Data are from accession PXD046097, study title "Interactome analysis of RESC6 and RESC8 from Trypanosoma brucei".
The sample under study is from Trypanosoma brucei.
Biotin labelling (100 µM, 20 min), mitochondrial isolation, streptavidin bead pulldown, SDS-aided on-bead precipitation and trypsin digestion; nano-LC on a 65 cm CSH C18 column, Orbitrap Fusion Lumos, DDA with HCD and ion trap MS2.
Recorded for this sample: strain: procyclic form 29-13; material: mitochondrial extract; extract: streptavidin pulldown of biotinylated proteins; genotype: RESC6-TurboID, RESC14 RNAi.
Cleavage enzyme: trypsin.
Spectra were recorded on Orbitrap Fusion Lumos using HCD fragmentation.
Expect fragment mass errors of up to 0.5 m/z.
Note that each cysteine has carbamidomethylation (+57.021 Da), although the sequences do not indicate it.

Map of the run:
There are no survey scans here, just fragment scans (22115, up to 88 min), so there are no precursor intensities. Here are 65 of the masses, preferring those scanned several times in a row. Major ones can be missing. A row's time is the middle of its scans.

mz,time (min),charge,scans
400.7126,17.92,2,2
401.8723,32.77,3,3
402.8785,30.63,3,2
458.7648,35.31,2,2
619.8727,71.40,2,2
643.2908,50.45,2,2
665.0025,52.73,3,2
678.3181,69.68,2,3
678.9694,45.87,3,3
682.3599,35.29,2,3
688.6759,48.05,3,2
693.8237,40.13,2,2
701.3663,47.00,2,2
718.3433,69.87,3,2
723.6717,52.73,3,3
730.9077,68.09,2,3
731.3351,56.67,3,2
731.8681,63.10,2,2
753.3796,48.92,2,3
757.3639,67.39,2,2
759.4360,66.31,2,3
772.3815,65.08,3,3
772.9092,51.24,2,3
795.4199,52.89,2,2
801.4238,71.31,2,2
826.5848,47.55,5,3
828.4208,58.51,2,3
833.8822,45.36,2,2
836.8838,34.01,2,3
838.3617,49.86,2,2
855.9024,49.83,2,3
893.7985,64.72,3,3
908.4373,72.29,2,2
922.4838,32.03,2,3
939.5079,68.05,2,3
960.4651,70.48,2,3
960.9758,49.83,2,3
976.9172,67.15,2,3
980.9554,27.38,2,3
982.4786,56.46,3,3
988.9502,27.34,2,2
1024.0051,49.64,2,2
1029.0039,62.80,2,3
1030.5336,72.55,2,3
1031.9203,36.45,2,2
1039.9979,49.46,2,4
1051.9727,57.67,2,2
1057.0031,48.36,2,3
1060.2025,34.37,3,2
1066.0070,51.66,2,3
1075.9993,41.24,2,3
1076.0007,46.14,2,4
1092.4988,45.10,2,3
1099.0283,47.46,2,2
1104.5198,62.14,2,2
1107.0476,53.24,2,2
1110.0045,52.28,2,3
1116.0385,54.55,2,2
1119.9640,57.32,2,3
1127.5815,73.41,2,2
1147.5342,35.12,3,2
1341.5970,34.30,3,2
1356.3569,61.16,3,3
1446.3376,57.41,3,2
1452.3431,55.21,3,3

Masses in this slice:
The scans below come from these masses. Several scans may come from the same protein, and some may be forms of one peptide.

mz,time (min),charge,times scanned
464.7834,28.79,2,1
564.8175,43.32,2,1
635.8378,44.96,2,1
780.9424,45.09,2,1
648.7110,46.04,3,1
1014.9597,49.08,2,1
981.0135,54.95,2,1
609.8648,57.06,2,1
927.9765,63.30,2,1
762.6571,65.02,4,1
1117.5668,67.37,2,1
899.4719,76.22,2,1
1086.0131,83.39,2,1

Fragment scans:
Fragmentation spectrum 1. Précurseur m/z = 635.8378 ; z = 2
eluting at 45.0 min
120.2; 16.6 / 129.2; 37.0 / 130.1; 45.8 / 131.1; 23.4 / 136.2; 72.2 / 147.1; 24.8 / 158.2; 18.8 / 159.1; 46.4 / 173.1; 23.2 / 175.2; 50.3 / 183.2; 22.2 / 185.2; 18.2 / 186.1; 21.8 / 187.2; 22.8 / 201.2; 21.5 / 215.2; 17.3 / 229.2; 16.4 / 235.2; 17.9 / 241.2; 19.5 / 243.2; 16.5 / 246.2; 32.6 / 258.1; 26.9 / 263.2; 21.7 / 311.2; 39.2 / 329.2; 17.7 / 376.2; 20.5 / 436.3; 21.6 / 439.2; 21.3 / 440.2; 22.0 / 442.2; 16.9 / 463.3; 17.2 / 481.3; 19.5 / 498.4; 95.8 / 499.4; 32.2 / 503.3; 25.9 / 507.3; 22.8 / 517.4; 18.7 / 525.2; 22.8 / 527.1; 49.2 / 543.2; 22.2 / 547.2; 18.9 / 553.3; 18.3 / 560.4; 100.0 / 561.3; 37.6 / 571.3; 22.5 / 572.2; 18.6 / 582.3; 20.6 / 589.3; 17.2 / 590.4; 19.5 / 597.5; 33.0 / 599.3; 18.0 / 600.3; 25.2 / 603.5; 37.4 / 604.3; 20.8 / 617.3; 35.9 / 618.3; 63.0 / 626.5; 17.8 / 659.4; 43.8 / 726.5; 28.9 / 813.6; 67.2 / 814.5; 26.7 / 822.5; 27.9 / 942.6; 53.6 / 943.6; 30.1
Annotation: 175.2 -> y1 | 498.4 -> y4 | 597.5 -> y5 | 726.5 -> y6 | 813.6 -> y7 | 942.6 -> y8 | 201.2 -> b2 | 329.2 -> b3 | 158.2 -> y1-NH3 | 183.2 -> b2-H2O | 311.2 -> b3-H2O | 440.2 -> b4-H2O | 173.1 -> a2 | 499.4 -> y4 iso1 | 814.5 -> y7 iso1 | 943.6 -> y8 iso1
Sequences that fit:
1) EAQESEVPLLR - very high
Protein: Uncharacterized protein (Tb06.4M18.770, Q584S1)

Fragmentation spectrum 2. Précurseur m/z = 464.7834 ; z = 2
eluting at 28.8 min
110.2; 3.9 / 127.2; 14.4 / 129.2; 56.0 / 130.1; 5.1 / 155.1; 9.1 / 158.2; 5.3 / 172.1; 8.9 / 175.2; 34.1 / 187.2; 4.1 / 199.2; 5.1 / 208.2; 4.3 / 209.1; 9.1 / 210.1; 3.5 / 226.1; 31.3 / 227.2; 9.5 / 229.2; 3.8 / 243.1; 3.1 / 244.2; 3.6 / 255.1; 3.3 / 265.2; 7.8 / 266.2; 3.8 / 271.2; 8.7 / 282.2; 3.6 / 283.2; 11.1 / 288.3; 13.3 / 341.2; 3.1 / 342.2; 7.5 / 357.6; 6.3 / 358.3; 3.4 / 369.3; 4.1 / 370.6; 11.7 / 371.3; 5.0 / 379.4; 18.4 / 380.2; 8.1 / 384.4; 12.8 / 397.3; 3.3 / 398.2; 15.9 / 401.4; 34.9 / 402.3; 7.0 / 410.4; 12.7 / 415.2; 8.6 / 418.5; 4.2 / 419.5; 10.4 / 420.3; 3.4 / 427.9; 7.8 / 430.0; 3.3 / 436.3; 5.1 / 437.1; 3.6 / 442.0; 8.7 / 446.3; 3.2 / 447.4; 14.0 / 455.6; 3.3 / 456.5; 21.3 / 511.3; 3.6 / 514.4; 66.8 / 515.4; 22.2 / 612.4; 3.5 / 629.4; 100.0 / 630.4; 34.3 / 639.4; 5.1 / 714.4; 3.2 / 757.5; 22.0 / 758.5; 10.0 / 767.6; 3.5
Annotation: 175.2 -> y1 | 288.3 -> y2 | 401.4 -> y3 | 514.4 -> y4 | 629.4 -> y5 | 757.5 -> y6 | 379.4 -> y6^2+ | 436.3 -> y7^2+ | 172.1 -> b2 | 415.2 -> b4 | 158.2 -> y1-NH3 | 271.2 -> y2-NH3 | 384.4 -> y3-NH3 | 612.4 -> y5-NH3 | 155.1 -> b2-NH3 | 282.2 -> b3-H2O | 283.2 -> b3-NH3 | 397.3 -> b4-H2O | 398.2 -> b4-NH3 | 511.3 -> b5-NH3 | 402.3 -> y3 iso1 | 515.4 -> y4 iso1 | 630.4 -> y5 iso1 | 758.5 -> y6 iso1
Sequences that fit:
1) GNKDILIR - very high
Protein: Long-chain-fatty acid-CoA ligase protein, putative (Tb11.02.2070, Q385W8)

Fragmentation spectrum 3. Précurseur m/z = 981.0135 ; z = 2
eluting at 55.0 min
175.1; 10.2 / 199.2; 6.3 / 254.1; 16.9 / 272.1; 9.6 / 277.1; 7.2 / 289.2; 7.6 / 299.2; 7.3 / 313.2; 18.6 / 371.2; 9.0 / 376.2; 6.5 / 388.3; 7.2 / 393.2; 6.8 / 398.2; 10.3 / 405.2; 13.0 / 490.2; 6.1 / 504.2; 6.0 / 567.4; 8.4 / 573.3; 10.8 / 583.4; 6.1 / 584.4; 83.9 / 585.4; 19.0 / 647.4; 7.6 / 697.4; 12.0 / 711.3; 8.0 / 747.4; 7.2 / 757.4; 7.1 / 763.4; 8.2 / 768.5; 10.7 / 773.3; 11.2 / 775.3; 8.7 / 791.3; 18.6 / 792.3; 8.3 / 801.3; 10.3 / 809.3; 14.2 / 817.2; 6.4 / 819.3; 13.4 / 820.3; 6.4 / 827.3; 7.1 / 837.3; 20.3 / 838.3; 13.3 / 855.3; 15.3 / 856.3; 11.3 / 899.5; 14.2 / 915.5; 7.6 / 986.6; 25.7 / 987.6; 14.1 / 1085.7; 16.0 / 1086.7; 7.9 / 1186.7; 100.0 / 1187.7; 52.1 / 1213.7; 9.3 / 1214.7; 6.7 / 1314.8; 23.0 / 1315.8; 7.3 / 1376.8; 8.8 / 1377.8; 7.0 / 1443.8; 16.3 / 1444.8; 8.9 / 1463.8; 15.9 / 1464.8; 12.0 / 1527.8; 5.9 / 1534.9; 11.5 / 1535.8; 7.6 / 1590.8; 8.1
Annotation: 175.1 -> y1 | 289.2 -> y2 | 388.3 -> y3 | 584.4 -> y5 | 697.4 -> y6 | 768.5 -> y7 | 915.5 -> y8 | 1186.7 -> y11 | 1314.8 -> y12 | 1443.8 -> y13 | 1590.8 -> y14 | 272.1 -> b3 | 371.2 -> b4 | 647.4 -> b6 | 775.3 -> b7 | 567.4 -> y5-NH3 | 254.1 -> b3-H2O | 757.4 -> b7-H2O | 855.3 -> b8-NH3 | 490.2 -> a5 | 747.4 -> a7 | 585.4 -> y5 iso1 | 1187.7 -> y11 iso1 | 1315.8 -> y12 iso1 | 1444.8 -> y13 iso1
Sequences that fit:
1) ASIVM[Oxidation]EQPSSFAIPVVNR - very high
Protein: Uncharacterized protein (Tb06.4M18.770, Q584S1)

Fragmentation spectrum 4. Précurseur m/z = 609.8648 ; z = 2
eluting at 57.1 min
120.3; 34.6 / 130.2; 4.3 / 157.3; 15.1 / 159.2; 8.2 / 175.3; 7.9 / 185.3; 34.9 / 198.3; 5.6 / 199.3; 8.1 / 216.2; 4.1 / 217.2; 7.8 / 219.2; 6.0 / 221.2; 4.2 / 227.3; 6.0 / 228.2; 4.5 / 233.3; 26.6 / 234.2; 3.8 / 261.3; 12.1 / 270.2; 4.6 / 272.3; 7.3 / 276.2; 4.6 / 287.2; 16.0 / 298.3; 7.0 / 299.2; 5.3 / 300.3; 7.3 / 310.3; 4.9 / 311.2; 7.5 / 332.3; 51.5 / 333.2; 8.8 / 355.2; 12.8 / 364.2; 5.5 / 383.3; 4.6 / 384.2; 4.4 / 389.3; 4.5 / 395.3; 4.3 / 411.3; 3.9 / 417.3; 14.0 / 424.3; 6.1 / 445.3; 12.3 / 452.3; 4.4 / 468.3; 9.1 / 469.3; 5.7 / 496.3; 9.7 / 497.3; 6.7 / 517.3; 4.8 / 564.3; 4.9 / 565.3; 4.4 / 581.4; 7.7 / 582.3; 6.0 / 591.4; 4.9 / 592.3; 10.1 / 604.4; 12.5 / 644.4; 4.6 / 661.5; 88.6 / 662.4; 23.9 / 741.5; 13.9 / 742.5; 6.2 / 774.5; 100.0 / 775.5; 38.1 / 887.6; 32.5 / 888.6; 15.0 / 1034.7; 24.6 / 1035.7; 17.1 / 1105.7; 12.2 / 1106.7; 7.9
Annotation: 175.3 -> y1 | 276.2 -> y2 | 389.3 -> y3 | 517.3 -> y4 | 604.4 -> y5 | 661.5 -> y6 | 774.5 -> y7 | 887.6 -> y8 | 1034.7 -> y9 | 1105.7 -> y10 | 185.3 -> b2 | 332.3 -> b3 | 445.3 -> b4 | 644.4 -> y6-NH3 | 157.3 -> a2 | 417.3 -> a4 | 120.3 -> immonium F | 662.4 -> y6 iso1 | 775.5 -> y7 iso1 | 888.6 -> y8 iso1 | 1035.7 -> y9 iso1 | 1106.7 -> y10 iso1
Sequences that fit:
1) IAFIIGSQLTR - very high
Protein: Long-chain-fatty acid-CoA ligase protein, putative (Tb11.02.2070, Q385W8)

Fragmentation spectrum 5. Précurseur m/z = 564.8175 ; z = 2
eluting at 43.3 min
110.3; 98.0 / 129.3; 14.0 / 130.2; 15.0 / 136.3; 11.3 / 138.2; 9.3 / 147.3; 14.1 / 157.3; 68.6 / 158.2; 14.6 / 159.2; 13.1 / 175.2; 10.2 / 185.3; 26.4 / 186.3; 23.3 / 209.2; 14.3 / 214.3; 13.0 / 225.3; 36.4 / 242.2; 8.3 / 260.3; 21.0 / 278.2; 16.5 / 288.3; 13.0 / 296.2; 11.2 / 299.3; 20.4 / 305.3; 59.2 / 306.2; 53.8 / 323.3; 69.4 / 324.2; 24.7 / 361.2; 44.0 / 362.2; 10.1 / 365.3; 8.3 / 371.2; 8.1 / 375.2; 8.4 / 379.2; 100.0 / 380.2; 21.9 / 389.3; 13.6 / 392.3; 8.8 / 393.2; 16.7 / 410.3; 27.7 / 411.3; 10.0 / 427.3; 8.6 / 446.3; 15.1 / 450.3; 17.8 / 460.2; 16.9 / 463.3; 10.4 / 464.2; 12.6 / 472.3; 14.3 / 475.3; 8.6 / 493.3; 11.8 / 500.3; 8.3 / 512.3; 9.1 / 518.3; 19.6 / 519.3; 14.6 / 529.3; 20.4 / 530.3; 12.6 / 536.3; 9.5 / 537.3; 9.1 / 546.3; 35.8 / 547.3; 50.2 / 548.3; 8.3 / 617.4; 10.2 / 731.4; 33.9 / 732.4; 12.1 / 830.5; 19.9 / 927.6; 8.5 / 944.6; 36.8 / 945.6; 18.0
Annotation: 147.3 -> y1 | 260.3 -> y2 | 389.3 -> y3 | 518.3 -> y4 | 617.4 -> y5 | 731.4 -> y6 | 830.5 -> y7 | 944.6 -> y8 | 185.3 -> b2 | 299.3 -> b3 | 512.3 -> b5 | 242.2 -> y2-H2O | 371.2 -> y3-H2O | 500.3 -> y4-H2O | 927.6 -> y8-NH3 | 157.3 -> a2 | 732.4 -> y6 iso1 | 945.6 -> y8 iso1
Sequences that fit:
1) ALNVNVEEIK - very high
Protein: Uncharacterized protein (Tb06.4M18.770, Q584S1)

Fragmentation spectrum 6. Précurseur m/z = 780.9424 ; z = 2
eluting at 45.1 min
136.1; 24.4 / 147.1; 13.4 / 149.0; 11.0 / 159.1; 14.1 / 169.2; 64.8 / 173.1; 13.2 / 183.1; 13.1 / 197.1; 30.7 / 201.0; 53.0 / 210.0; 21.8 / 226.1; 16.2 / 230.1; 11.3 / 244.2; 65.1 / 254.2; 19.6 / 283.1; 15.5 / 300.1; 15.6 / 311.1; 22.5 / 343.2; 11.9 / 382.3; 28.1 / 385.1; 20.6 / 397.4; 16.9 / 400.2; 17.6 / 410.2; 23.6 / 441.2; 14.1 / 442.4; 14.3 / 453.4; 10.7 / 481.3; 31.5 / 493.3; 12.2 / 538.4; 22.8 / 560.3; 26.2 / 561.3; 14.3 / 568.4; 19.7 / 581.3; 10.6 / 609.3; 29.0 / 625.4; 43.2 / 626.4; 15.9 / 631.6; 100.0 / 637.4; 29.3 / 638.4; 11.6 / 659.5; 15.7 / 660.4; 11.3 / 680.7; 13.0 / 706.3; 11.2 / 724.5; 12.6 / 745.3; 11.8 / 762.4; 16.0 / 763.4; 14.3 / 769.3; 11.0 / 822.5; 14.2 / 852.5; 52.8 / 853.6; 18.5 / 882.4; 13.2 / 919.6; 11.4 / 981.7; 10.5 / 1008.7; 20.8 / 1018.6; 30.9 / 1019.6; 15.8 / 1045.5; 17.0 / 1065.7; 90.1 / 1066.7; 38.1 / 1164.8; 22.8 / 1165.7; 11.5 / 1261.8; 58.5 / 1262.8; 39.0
Annotation: 147.1 -> y1 | 244.2 -> y2 | 343.2 -> y3 | 568.4 -> y5 | 625.4 -> y6 | 724.5 -> y7 | 852.5 -> y9 | 1008.7 -> y11 | 1065.7 -> y12 | 1164.8 -> y13 | 1261.8 -> y14 | 631.6 -> y14^2+ | 201.0 -> b2 | 300.1 -> b3 | 397.4 -> b4 | 226.1 -> y2-H2O | 453.4 -> y4-H2O | 183.1 -> b2-H2O | 762.4 -> b9-H2O | 173.1 -> a2 | 626.4 -> y6 iso1 | 853.6 -> y9 iso1 | 1066.7 -> y12 iso1 | 1165.7 -> y13 iso1 | 1262.8 -> y14 iso1
Sequences that fit:
1) EAVPVGGVAGVGPQVPK - very high
Protein: Pentacotripeptide-repeat region of PRORP domain-containing protein (Tb11.02.5120, Q384U4)

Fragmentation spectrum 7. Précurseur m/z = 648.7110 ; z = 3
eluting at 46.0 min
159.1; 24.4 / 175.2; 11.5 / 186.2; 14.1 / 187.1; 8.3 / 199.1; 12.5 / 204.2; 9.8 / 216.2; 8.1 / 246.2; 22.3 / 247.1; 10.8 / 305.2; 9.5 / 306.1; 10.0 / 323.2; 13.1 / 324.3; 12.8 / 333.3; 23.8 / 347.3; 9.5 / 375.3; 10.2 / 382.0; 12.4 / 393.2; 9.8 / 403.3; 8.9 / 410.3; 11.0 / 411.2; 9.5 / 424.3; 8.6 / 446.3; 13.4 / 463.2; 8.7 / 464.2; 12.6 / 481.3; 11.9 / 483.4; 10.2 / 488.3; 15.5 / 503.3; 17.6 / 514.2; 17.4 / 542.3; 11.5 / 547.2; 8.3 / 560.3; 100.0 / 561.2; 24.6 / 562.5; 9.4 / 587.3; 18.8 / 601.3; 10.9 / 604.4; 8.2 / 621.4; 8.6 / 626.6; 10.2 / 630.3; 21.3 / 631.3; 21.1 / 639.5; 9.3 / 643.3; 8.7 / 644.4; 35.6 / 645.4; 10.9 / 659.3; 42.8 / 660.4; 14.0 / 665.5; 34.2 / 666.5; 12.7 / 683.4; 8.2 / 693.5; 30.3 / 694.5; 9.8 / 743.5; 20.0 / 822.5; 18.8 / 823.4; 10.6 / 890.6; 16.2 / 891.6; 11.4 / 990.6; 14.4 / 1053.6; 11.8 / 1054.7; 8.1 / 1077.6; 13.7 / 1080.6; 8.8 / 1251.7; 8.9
Annotation: 204.2 -> y2 | 488.3 -> y5 | 587.3 -> y6 | 644.4 -> y7 | 743.5 -> y8 | 890.6 -> y9 | 1053.6 -> y10 | 1251.7 -> y12 | 626.6 -> y12^2+ | 483.4 -> b4 | 693.5 -> b6 | 347.3 -> b6^2+ | 601.3 -> b10^2+ | 186.2 -> y2-H2O | 665.5 -> a6 | 645.4 -> y7 iso1 | 694.5 -> b6 iso1
Sequences that fit:
1) RPTKPIPTYFVGVANVGK - very high
Protein: Uncharacterized protein (Tb06.4M18.770, Q584S1)

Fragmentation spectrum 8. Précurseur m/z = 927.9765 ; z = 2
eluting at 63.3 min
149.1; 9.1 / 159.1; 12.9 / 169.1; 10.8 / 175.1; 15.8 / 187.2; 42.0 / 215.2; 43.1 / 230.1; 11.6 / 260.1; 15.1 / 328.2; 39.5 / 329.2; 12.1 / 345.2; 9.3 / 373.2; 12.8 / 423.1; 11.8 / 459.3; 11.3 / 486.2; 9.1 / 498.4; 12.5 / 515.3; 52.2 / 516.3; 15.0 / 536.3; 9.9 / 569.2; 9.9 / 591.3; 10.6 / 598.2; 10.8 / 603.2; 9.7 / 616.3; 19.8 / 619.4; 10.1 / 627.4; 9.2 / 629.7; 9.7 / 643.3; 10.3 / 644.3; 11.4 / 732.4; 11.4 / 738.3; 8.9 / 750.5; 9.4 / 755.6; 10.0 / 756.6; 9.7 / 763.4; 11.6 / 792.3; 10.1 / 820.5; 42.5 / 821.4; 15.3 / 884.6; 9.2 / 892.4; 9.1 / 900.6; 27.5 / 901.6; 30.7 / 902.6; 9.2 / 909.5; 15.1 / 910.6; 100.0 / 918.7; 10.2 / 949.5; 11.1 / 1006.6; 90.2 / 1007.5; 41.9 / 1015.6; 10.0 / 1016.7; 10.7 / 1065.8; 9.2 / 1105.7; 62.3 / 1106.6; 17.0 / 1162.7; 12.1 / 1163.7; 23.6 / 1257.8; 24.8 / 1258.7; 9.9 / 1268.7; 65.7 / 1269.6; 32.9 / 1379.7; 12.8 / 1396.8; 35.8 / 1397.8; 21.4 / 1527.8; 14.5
Annotation: 175.1 -> y1 | 515.3 -> y5 | 616.3 -> y6 | 763.4 -> y7 | 820.5 -> y8 | 949.5 -> y9 | 1006.6 -> y10 | 1105.7 -> y11 | 1268.7 -> y12 | 1396.8 -> y13 | 1527.8 -> y14 | 215.2 -> b2 | 328.2 -> b3 | 459.3 -> b4 | 750.5 -> b6 | 498.4 -> y5-NH3 | 1379.7 -> y13-NH3 | 755.6 -> y14-H2O^2+ | 732.4 -> b6-H2O | 187.2 -> a2 | 516.3 -> y5 iso1 | 821.4 -> y8 iso1 | 1007.5 -> y10 iso1 | 1106.6 -> y11 iso1 | 1269.6 -> y12 iso1 | 1397.8 -> y13 iso1
Sequences that fit:
1) TLLMQYVGEGFTPGSVR - very high
Protein: SURF1-like protein (Tb11.02.2280, Q385U9)

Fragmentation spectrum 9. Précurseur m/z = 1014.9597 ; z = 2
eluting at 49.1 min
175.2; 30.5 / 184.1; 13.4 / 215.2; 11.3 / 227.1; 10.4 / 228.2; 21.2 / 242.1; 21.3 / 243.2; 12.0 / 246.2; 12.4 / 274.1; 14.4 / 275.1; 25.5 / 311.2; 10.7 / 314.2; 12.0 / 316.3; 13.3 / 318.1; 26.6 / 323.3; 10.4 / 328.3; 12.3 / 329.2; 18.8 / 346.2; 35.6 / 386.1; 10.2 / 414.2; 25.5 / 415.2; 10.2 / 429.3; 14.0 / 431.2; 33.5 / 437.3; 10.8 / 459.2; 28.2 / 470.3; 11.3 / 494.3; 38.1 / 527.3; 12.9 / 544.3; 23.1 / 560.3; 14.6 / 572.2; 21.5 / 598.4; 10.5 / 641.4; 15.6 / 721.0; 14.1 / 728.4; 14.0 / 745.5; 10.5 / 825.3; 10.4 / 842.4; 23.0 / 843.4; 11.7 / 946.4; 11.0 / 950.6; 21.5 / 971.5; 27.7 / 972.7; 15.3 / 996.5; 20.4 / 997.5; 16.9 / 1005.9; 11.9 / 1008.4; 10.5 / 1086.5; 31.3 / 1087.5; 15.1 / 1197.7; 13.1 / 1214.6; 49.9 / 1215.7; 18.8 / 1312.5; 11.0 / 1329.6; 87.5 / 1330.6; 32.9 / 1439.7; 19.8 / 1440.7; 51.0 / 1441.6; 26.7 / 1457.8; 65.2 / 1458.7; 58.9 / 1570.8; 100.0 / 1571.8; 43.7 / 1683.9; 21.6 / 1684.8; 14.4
Annotation: 175.2 -> y1 | 274.1 -> y2 | 437.3 -> y3 | 494.3 -> y4 | 641.4 -> y5 | 728.4 -> y6 | 842.4 -> y7 | 971.5 -> y8 | 1086.5 -> y9 | 1214.6 -> y10 | 1329.6 -> y11 | 1457.8 -> y12 | 1570.8 -> y13 | 1683.9 -> y14 | 275.1 -> b3 | 346.2 -> b4 | 459.2 -> b5 | 572.2 -> b6 | 1439.7 -> y12-H2O | 1440.7 -> y12-NH3 | 328.3 -> b4-H2O | 318.1 -> a4 | 431.2 -> a5 | 544.3 -> a6 | 1005.9 -> precursor-H2O^2+ | 843.4 -> y7 iso1 | 972.7 -> y8 iso1 | 1087.5 -> y9 iso1 | 1215.7 -> y10 iso1 | 1330.6 -> y11 iso1 | 1441.6 -> y12-NH3 iso1 | 1458.7 -> y12 iso1 | 1571.8 -> y13 iso1 | 1684.8 -> y14 iso1
Sequences that fit:
1) GCGALLQDQDENSFGYVR - very high
Protein: Uncharacterized protein (Tb06.4M18.770, Q584S1)

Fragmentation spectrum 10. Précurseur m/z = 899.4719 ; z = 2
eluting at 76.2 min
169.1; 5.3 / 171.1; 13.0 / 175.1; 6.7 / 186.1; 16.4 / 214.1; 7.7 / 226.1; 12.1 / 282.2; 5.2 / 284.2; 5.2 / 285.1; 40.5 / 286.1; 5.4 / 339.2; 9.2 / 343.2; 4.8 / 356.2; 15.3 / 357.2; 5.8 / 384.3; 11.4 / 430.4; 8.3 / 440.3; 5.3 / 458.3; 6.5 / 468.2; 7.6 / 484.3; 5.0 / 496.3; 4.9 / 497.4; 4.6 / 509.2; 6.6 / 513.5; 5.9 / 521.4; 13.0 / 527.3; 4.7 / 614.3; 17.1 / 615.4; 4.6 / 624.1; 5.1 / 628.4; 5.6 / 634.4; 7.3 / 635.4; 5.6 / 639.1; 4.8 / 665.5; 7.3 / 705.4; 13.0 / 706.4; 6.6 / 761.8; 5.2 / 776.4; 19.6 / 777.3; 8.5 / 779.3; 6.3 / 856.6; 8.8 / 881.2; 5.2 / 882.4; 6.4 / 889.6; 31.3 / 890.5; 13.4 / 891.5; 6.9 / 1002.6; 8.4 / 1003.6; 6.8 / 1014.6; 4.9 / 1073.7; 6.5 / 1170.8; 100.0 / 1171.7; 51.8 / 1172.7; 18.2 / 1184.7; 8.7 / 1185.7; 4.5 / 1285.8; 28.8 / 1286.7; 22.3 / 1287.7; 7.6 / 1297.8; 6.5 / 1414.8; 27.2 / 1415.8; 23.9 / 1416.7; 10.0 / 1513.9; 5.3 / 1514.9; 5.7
Annotation: 175.1 -> y1 | 521.4 -> y3 | 634.4 -> y4 | 705.4 -> y5 | 776.4 -> y6 | 889.6 -> y7 | 1002.6 -> y8 | 1073.7 -> y9 | 1170.8 -> y10 | 1285.8 -> y11 | 1414.8 -> y12 | 1513.9 -> y13 | 171.1 -> b2 | 285.1 -> b3 | 384.3 -> b4 | 513.5 -> b5 | 628.4 -> b6 | 343.2 -> y2-H2O | 496.3 -> b5-NH3 | 356.2 -> a4 | 706.4 -> y5 iso1 | 777.3 -> y6 iso1 | 1003.6 -> y8 iso1 | 1171.7 -> y10 iso1 | 1286.7 -> y11 iso1 | 1415.8 -> y12 iso1 | 1514.9 -> y13 iso1
Sequences that fit:
1) GLNVEDPAILAALCWR - very high
Protein: Pentacotripeptide-repeat region of PRORP domain-containing protein (Tb11.02.5120, Q384U4)

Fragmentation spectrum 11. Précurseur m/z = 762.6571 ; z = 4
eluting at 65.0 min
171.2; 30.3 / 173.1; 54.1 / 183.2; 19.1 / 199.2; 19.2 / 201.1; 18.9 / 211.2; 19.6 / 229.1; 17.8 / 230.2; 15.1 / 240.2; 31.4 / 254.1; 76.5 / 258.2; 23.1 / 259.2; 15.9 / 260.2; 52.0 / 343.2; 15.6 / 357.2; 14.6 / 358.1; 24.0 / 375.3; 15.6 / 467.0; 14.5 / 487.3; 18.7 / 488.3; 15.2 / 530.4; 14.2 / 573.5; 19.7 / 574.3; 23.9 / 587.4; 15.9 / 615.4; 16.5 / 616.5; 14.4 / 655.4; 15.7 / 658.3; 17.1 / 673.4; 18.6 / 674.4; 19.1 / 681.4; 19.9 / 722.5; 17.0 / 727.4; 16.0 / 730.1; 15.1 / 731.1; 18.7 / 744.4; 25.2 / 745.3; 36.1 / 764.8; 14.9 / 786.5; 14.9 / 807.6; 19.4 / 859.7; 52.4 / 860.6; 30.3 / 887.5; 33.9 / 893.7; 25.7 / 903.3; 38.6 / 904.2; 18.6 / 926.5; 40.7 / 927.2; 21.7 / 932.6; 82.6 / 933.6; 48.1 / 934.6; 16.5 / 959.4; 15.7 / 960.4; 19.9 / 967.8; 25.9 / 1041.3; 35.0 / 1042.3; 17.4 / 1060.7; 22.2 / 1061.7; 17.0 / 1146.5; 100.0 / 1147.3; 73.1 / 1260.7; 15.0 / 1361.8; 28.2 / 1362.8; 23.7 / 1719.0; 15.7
Annotation: 260.2 -> y2 | 375.3 -> y3 | 488.3 -> y4 | 722.5 -> y6 | 932.6 -> y8 | 467.0 -> y8^2+ | 1060.7 -> y9 | 1260.7 -> y11 | 1361.8 -> y12 | 681.4 -> y12^2+ | 731.1 -> y13^2+ | 859.7 -> y15^2+ | 573.5 -> y15^3+ | 903.3 -> y16^2+ | 967.8 -> y17^2+ | 1041.3 -> y18^2+ | 1146.5 -> y20^2+ | 764.8 -> y20^3+ | 926.5 -> y24^3+ | 173.1 -> b2 | 357.2 -> y3-H2O | 358.1 -> y3-NH3 | 254.1 -> b3-H2O | 343.2 -> a4 | 933.6 -> y8 iso1 | 1061.7 -> y9 iso1 | 1362.8 -> y12 iso1
Sequences that fit:
1) ATVVEEKPLFESPCVTEAKPLSFLDLK - very high
Protein: Pentacotripeptide-repeat region of PRORP domain-containing protein (Tb11.02.5120, Q384U4)

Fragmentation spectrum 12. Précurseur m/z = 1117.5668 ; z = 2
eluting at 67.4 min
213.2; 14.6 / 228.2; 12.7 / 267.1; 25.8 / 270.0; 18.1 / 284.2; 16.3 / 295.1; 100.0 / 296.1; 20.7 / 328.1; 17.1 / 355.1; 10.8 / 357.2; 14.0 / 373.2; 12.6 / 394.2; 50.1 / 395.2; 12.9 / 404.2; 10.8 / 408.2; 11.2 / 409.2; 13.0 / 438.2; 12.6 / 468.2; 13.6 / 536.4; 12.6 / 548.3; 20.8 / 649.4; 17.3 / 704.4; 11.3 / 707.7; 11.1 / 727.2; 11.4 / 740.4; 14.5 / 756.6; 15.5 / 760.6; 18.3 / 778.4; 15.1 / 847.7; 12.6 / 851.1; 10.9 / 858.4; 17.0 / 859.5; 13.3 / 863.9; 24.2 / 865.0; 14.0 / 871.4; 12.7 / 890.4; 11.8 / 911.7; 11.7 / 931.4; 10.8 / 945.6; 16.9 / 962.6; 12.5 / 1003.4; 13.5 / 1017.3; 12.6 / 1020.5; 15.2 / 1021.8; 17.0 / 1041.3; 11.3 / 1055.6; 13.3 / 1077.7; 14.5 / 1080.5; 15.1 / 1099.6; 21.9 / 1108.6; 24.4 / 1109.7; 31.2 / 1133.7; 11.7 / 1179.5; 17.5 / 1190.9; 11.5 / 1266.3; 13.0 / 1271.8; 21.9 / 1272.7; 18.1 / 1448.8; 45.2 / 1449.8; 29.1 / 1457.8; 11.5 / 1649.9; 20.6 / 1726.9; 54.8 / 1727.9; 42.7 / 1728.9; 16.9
Annotation: 548.3 -> y5 | 760.6 -> y7 | 945.6 -> y9 | 1108.6 -> y10 | 1271.8 -> y11 | 1457.8 -> y13 | 1726.9 -> y16 | 295.1 -> b2 | 394.2 -> b3 | 962.6 -> b9 | 267.1 -> a2 | 395.2 -> b3 iso1 | 1272.7 -> y11 iso1 | 1727.9 -> y16 iso1
Sequences that fit:
1) FFVLPGDSVYYGQIVGENTK with an M+1 precursor - very high
Protein: Elongation factor, putative (Tb11.03.0940, Q387N2)

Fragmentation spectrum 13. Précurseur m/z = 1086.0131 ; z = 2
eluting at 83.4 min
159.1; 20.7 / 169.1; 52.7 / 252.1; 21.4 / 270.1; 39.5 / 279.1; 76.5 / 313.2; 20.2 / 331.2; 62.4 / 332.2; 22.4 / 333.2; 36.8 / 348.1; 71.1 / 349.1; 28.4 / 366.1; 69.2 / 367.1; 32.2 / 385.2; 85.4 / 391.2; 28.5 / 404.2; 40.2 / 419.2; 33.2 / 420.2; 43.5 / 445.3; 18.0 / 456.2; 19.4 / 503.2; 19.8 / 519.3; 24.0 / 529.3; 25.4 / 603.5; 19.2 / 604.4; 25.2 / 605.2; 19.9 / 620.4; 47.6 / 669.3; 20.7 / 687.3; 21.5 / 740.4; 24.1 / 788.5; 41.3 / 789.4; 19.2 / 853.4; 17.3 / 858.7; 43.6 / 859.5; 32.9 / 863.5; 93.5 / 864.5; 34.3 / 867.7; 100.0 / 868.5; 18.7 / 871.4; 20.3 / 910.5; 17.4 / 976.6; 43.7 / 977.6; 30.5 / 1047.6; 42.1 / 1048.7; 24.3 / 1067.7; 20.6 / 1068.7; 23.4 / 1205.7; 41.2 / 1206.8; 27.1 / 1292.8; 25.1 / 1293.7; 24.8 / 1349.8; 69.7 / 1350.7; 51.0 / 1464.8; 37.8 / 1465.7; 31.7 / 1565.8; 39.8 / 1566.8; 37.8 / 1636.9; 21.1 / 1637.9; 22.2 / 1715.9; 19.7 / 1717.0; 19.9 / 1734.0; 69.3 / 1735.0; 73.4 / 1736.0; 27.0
Annotation: nothing assigned
Sequences that fit: unidentified

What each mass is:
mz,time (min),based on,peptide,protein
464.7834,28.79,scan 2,GNKDILIR,"Long-chain-fatty acid-CoA ligase protein, putative (Q385W8)"
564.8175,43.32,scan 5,ALNVNVEEIK,Tb06.4M18.770
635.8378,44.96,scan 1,EAQESEVPLLR,Tb06.4M18.770
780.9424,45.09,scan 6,EAVPVGGVAGVGPQVPK,Pentacotripeptide-repeat region of PRORP domain-containing protein (Q384U4)
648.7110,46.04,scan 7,RPTKPIPTYFVGVANVGK,Tb06.4M18.770
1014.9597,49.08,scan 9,GCGALLQDQDENSFGYVR,Tb06.4M18.770
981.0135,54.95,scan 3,ASIVM[Oxidation]EQPSSFAIPVVNR,Tb06.4M18.770
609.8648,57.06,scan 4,IAFIIGSQLTR,"Long-chain-fatty acid-CoA ligase protein, putative (Q385W8)"
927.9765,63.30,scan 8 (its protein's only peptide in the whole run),TLLMQYVGEGFTPGSVR,SURF1-like protein (Q385U9) (rests on one peptide)
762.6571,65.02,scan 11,ATVVEEKPLFESPCVTEAKPLSFLDLK,Pentacotripeptide-repeat region of PRORP domain-containing protein (Q384U4)
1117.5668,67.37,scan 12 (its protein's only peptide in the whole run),FFVLPGDSVYYGQIVGENTK with an M+1 precursor,"Elongation factor, putative (Q387N2) (rests on one peptide)"
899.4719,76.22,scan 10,GLNVEDPAILAALCWR,Pentacotripeptide-repeat region of PRORP domain-containing protein (Q384U4)
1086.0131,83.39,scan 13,unassigned,-

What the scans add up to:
- Scans 1, 3, 5, 7 and 9: 5 peptides of Uncharacterized protein (Tb06.4M18.770, Q584S1). These scans cover residues 130-139, 211-221, 287-304, 309-326 and 538-555 of its 924 residues.
- Scans 2 and 4: 2 peptides of Long-chain-fatty acid-CoA ligase protein, putative (Tb11.02.2070, Q385W8). These scans cover residues 390-400 and 513-520 of its 665 residues.
- Scans 6, 10 and 11: 3 peptides of Pentacotripeptide-repeat region of PRORP domain-containing protein (Tb11.02.5120, Q384U4). These scans cover residues 135-151, 206-232 and 568-583 of its 946 residues.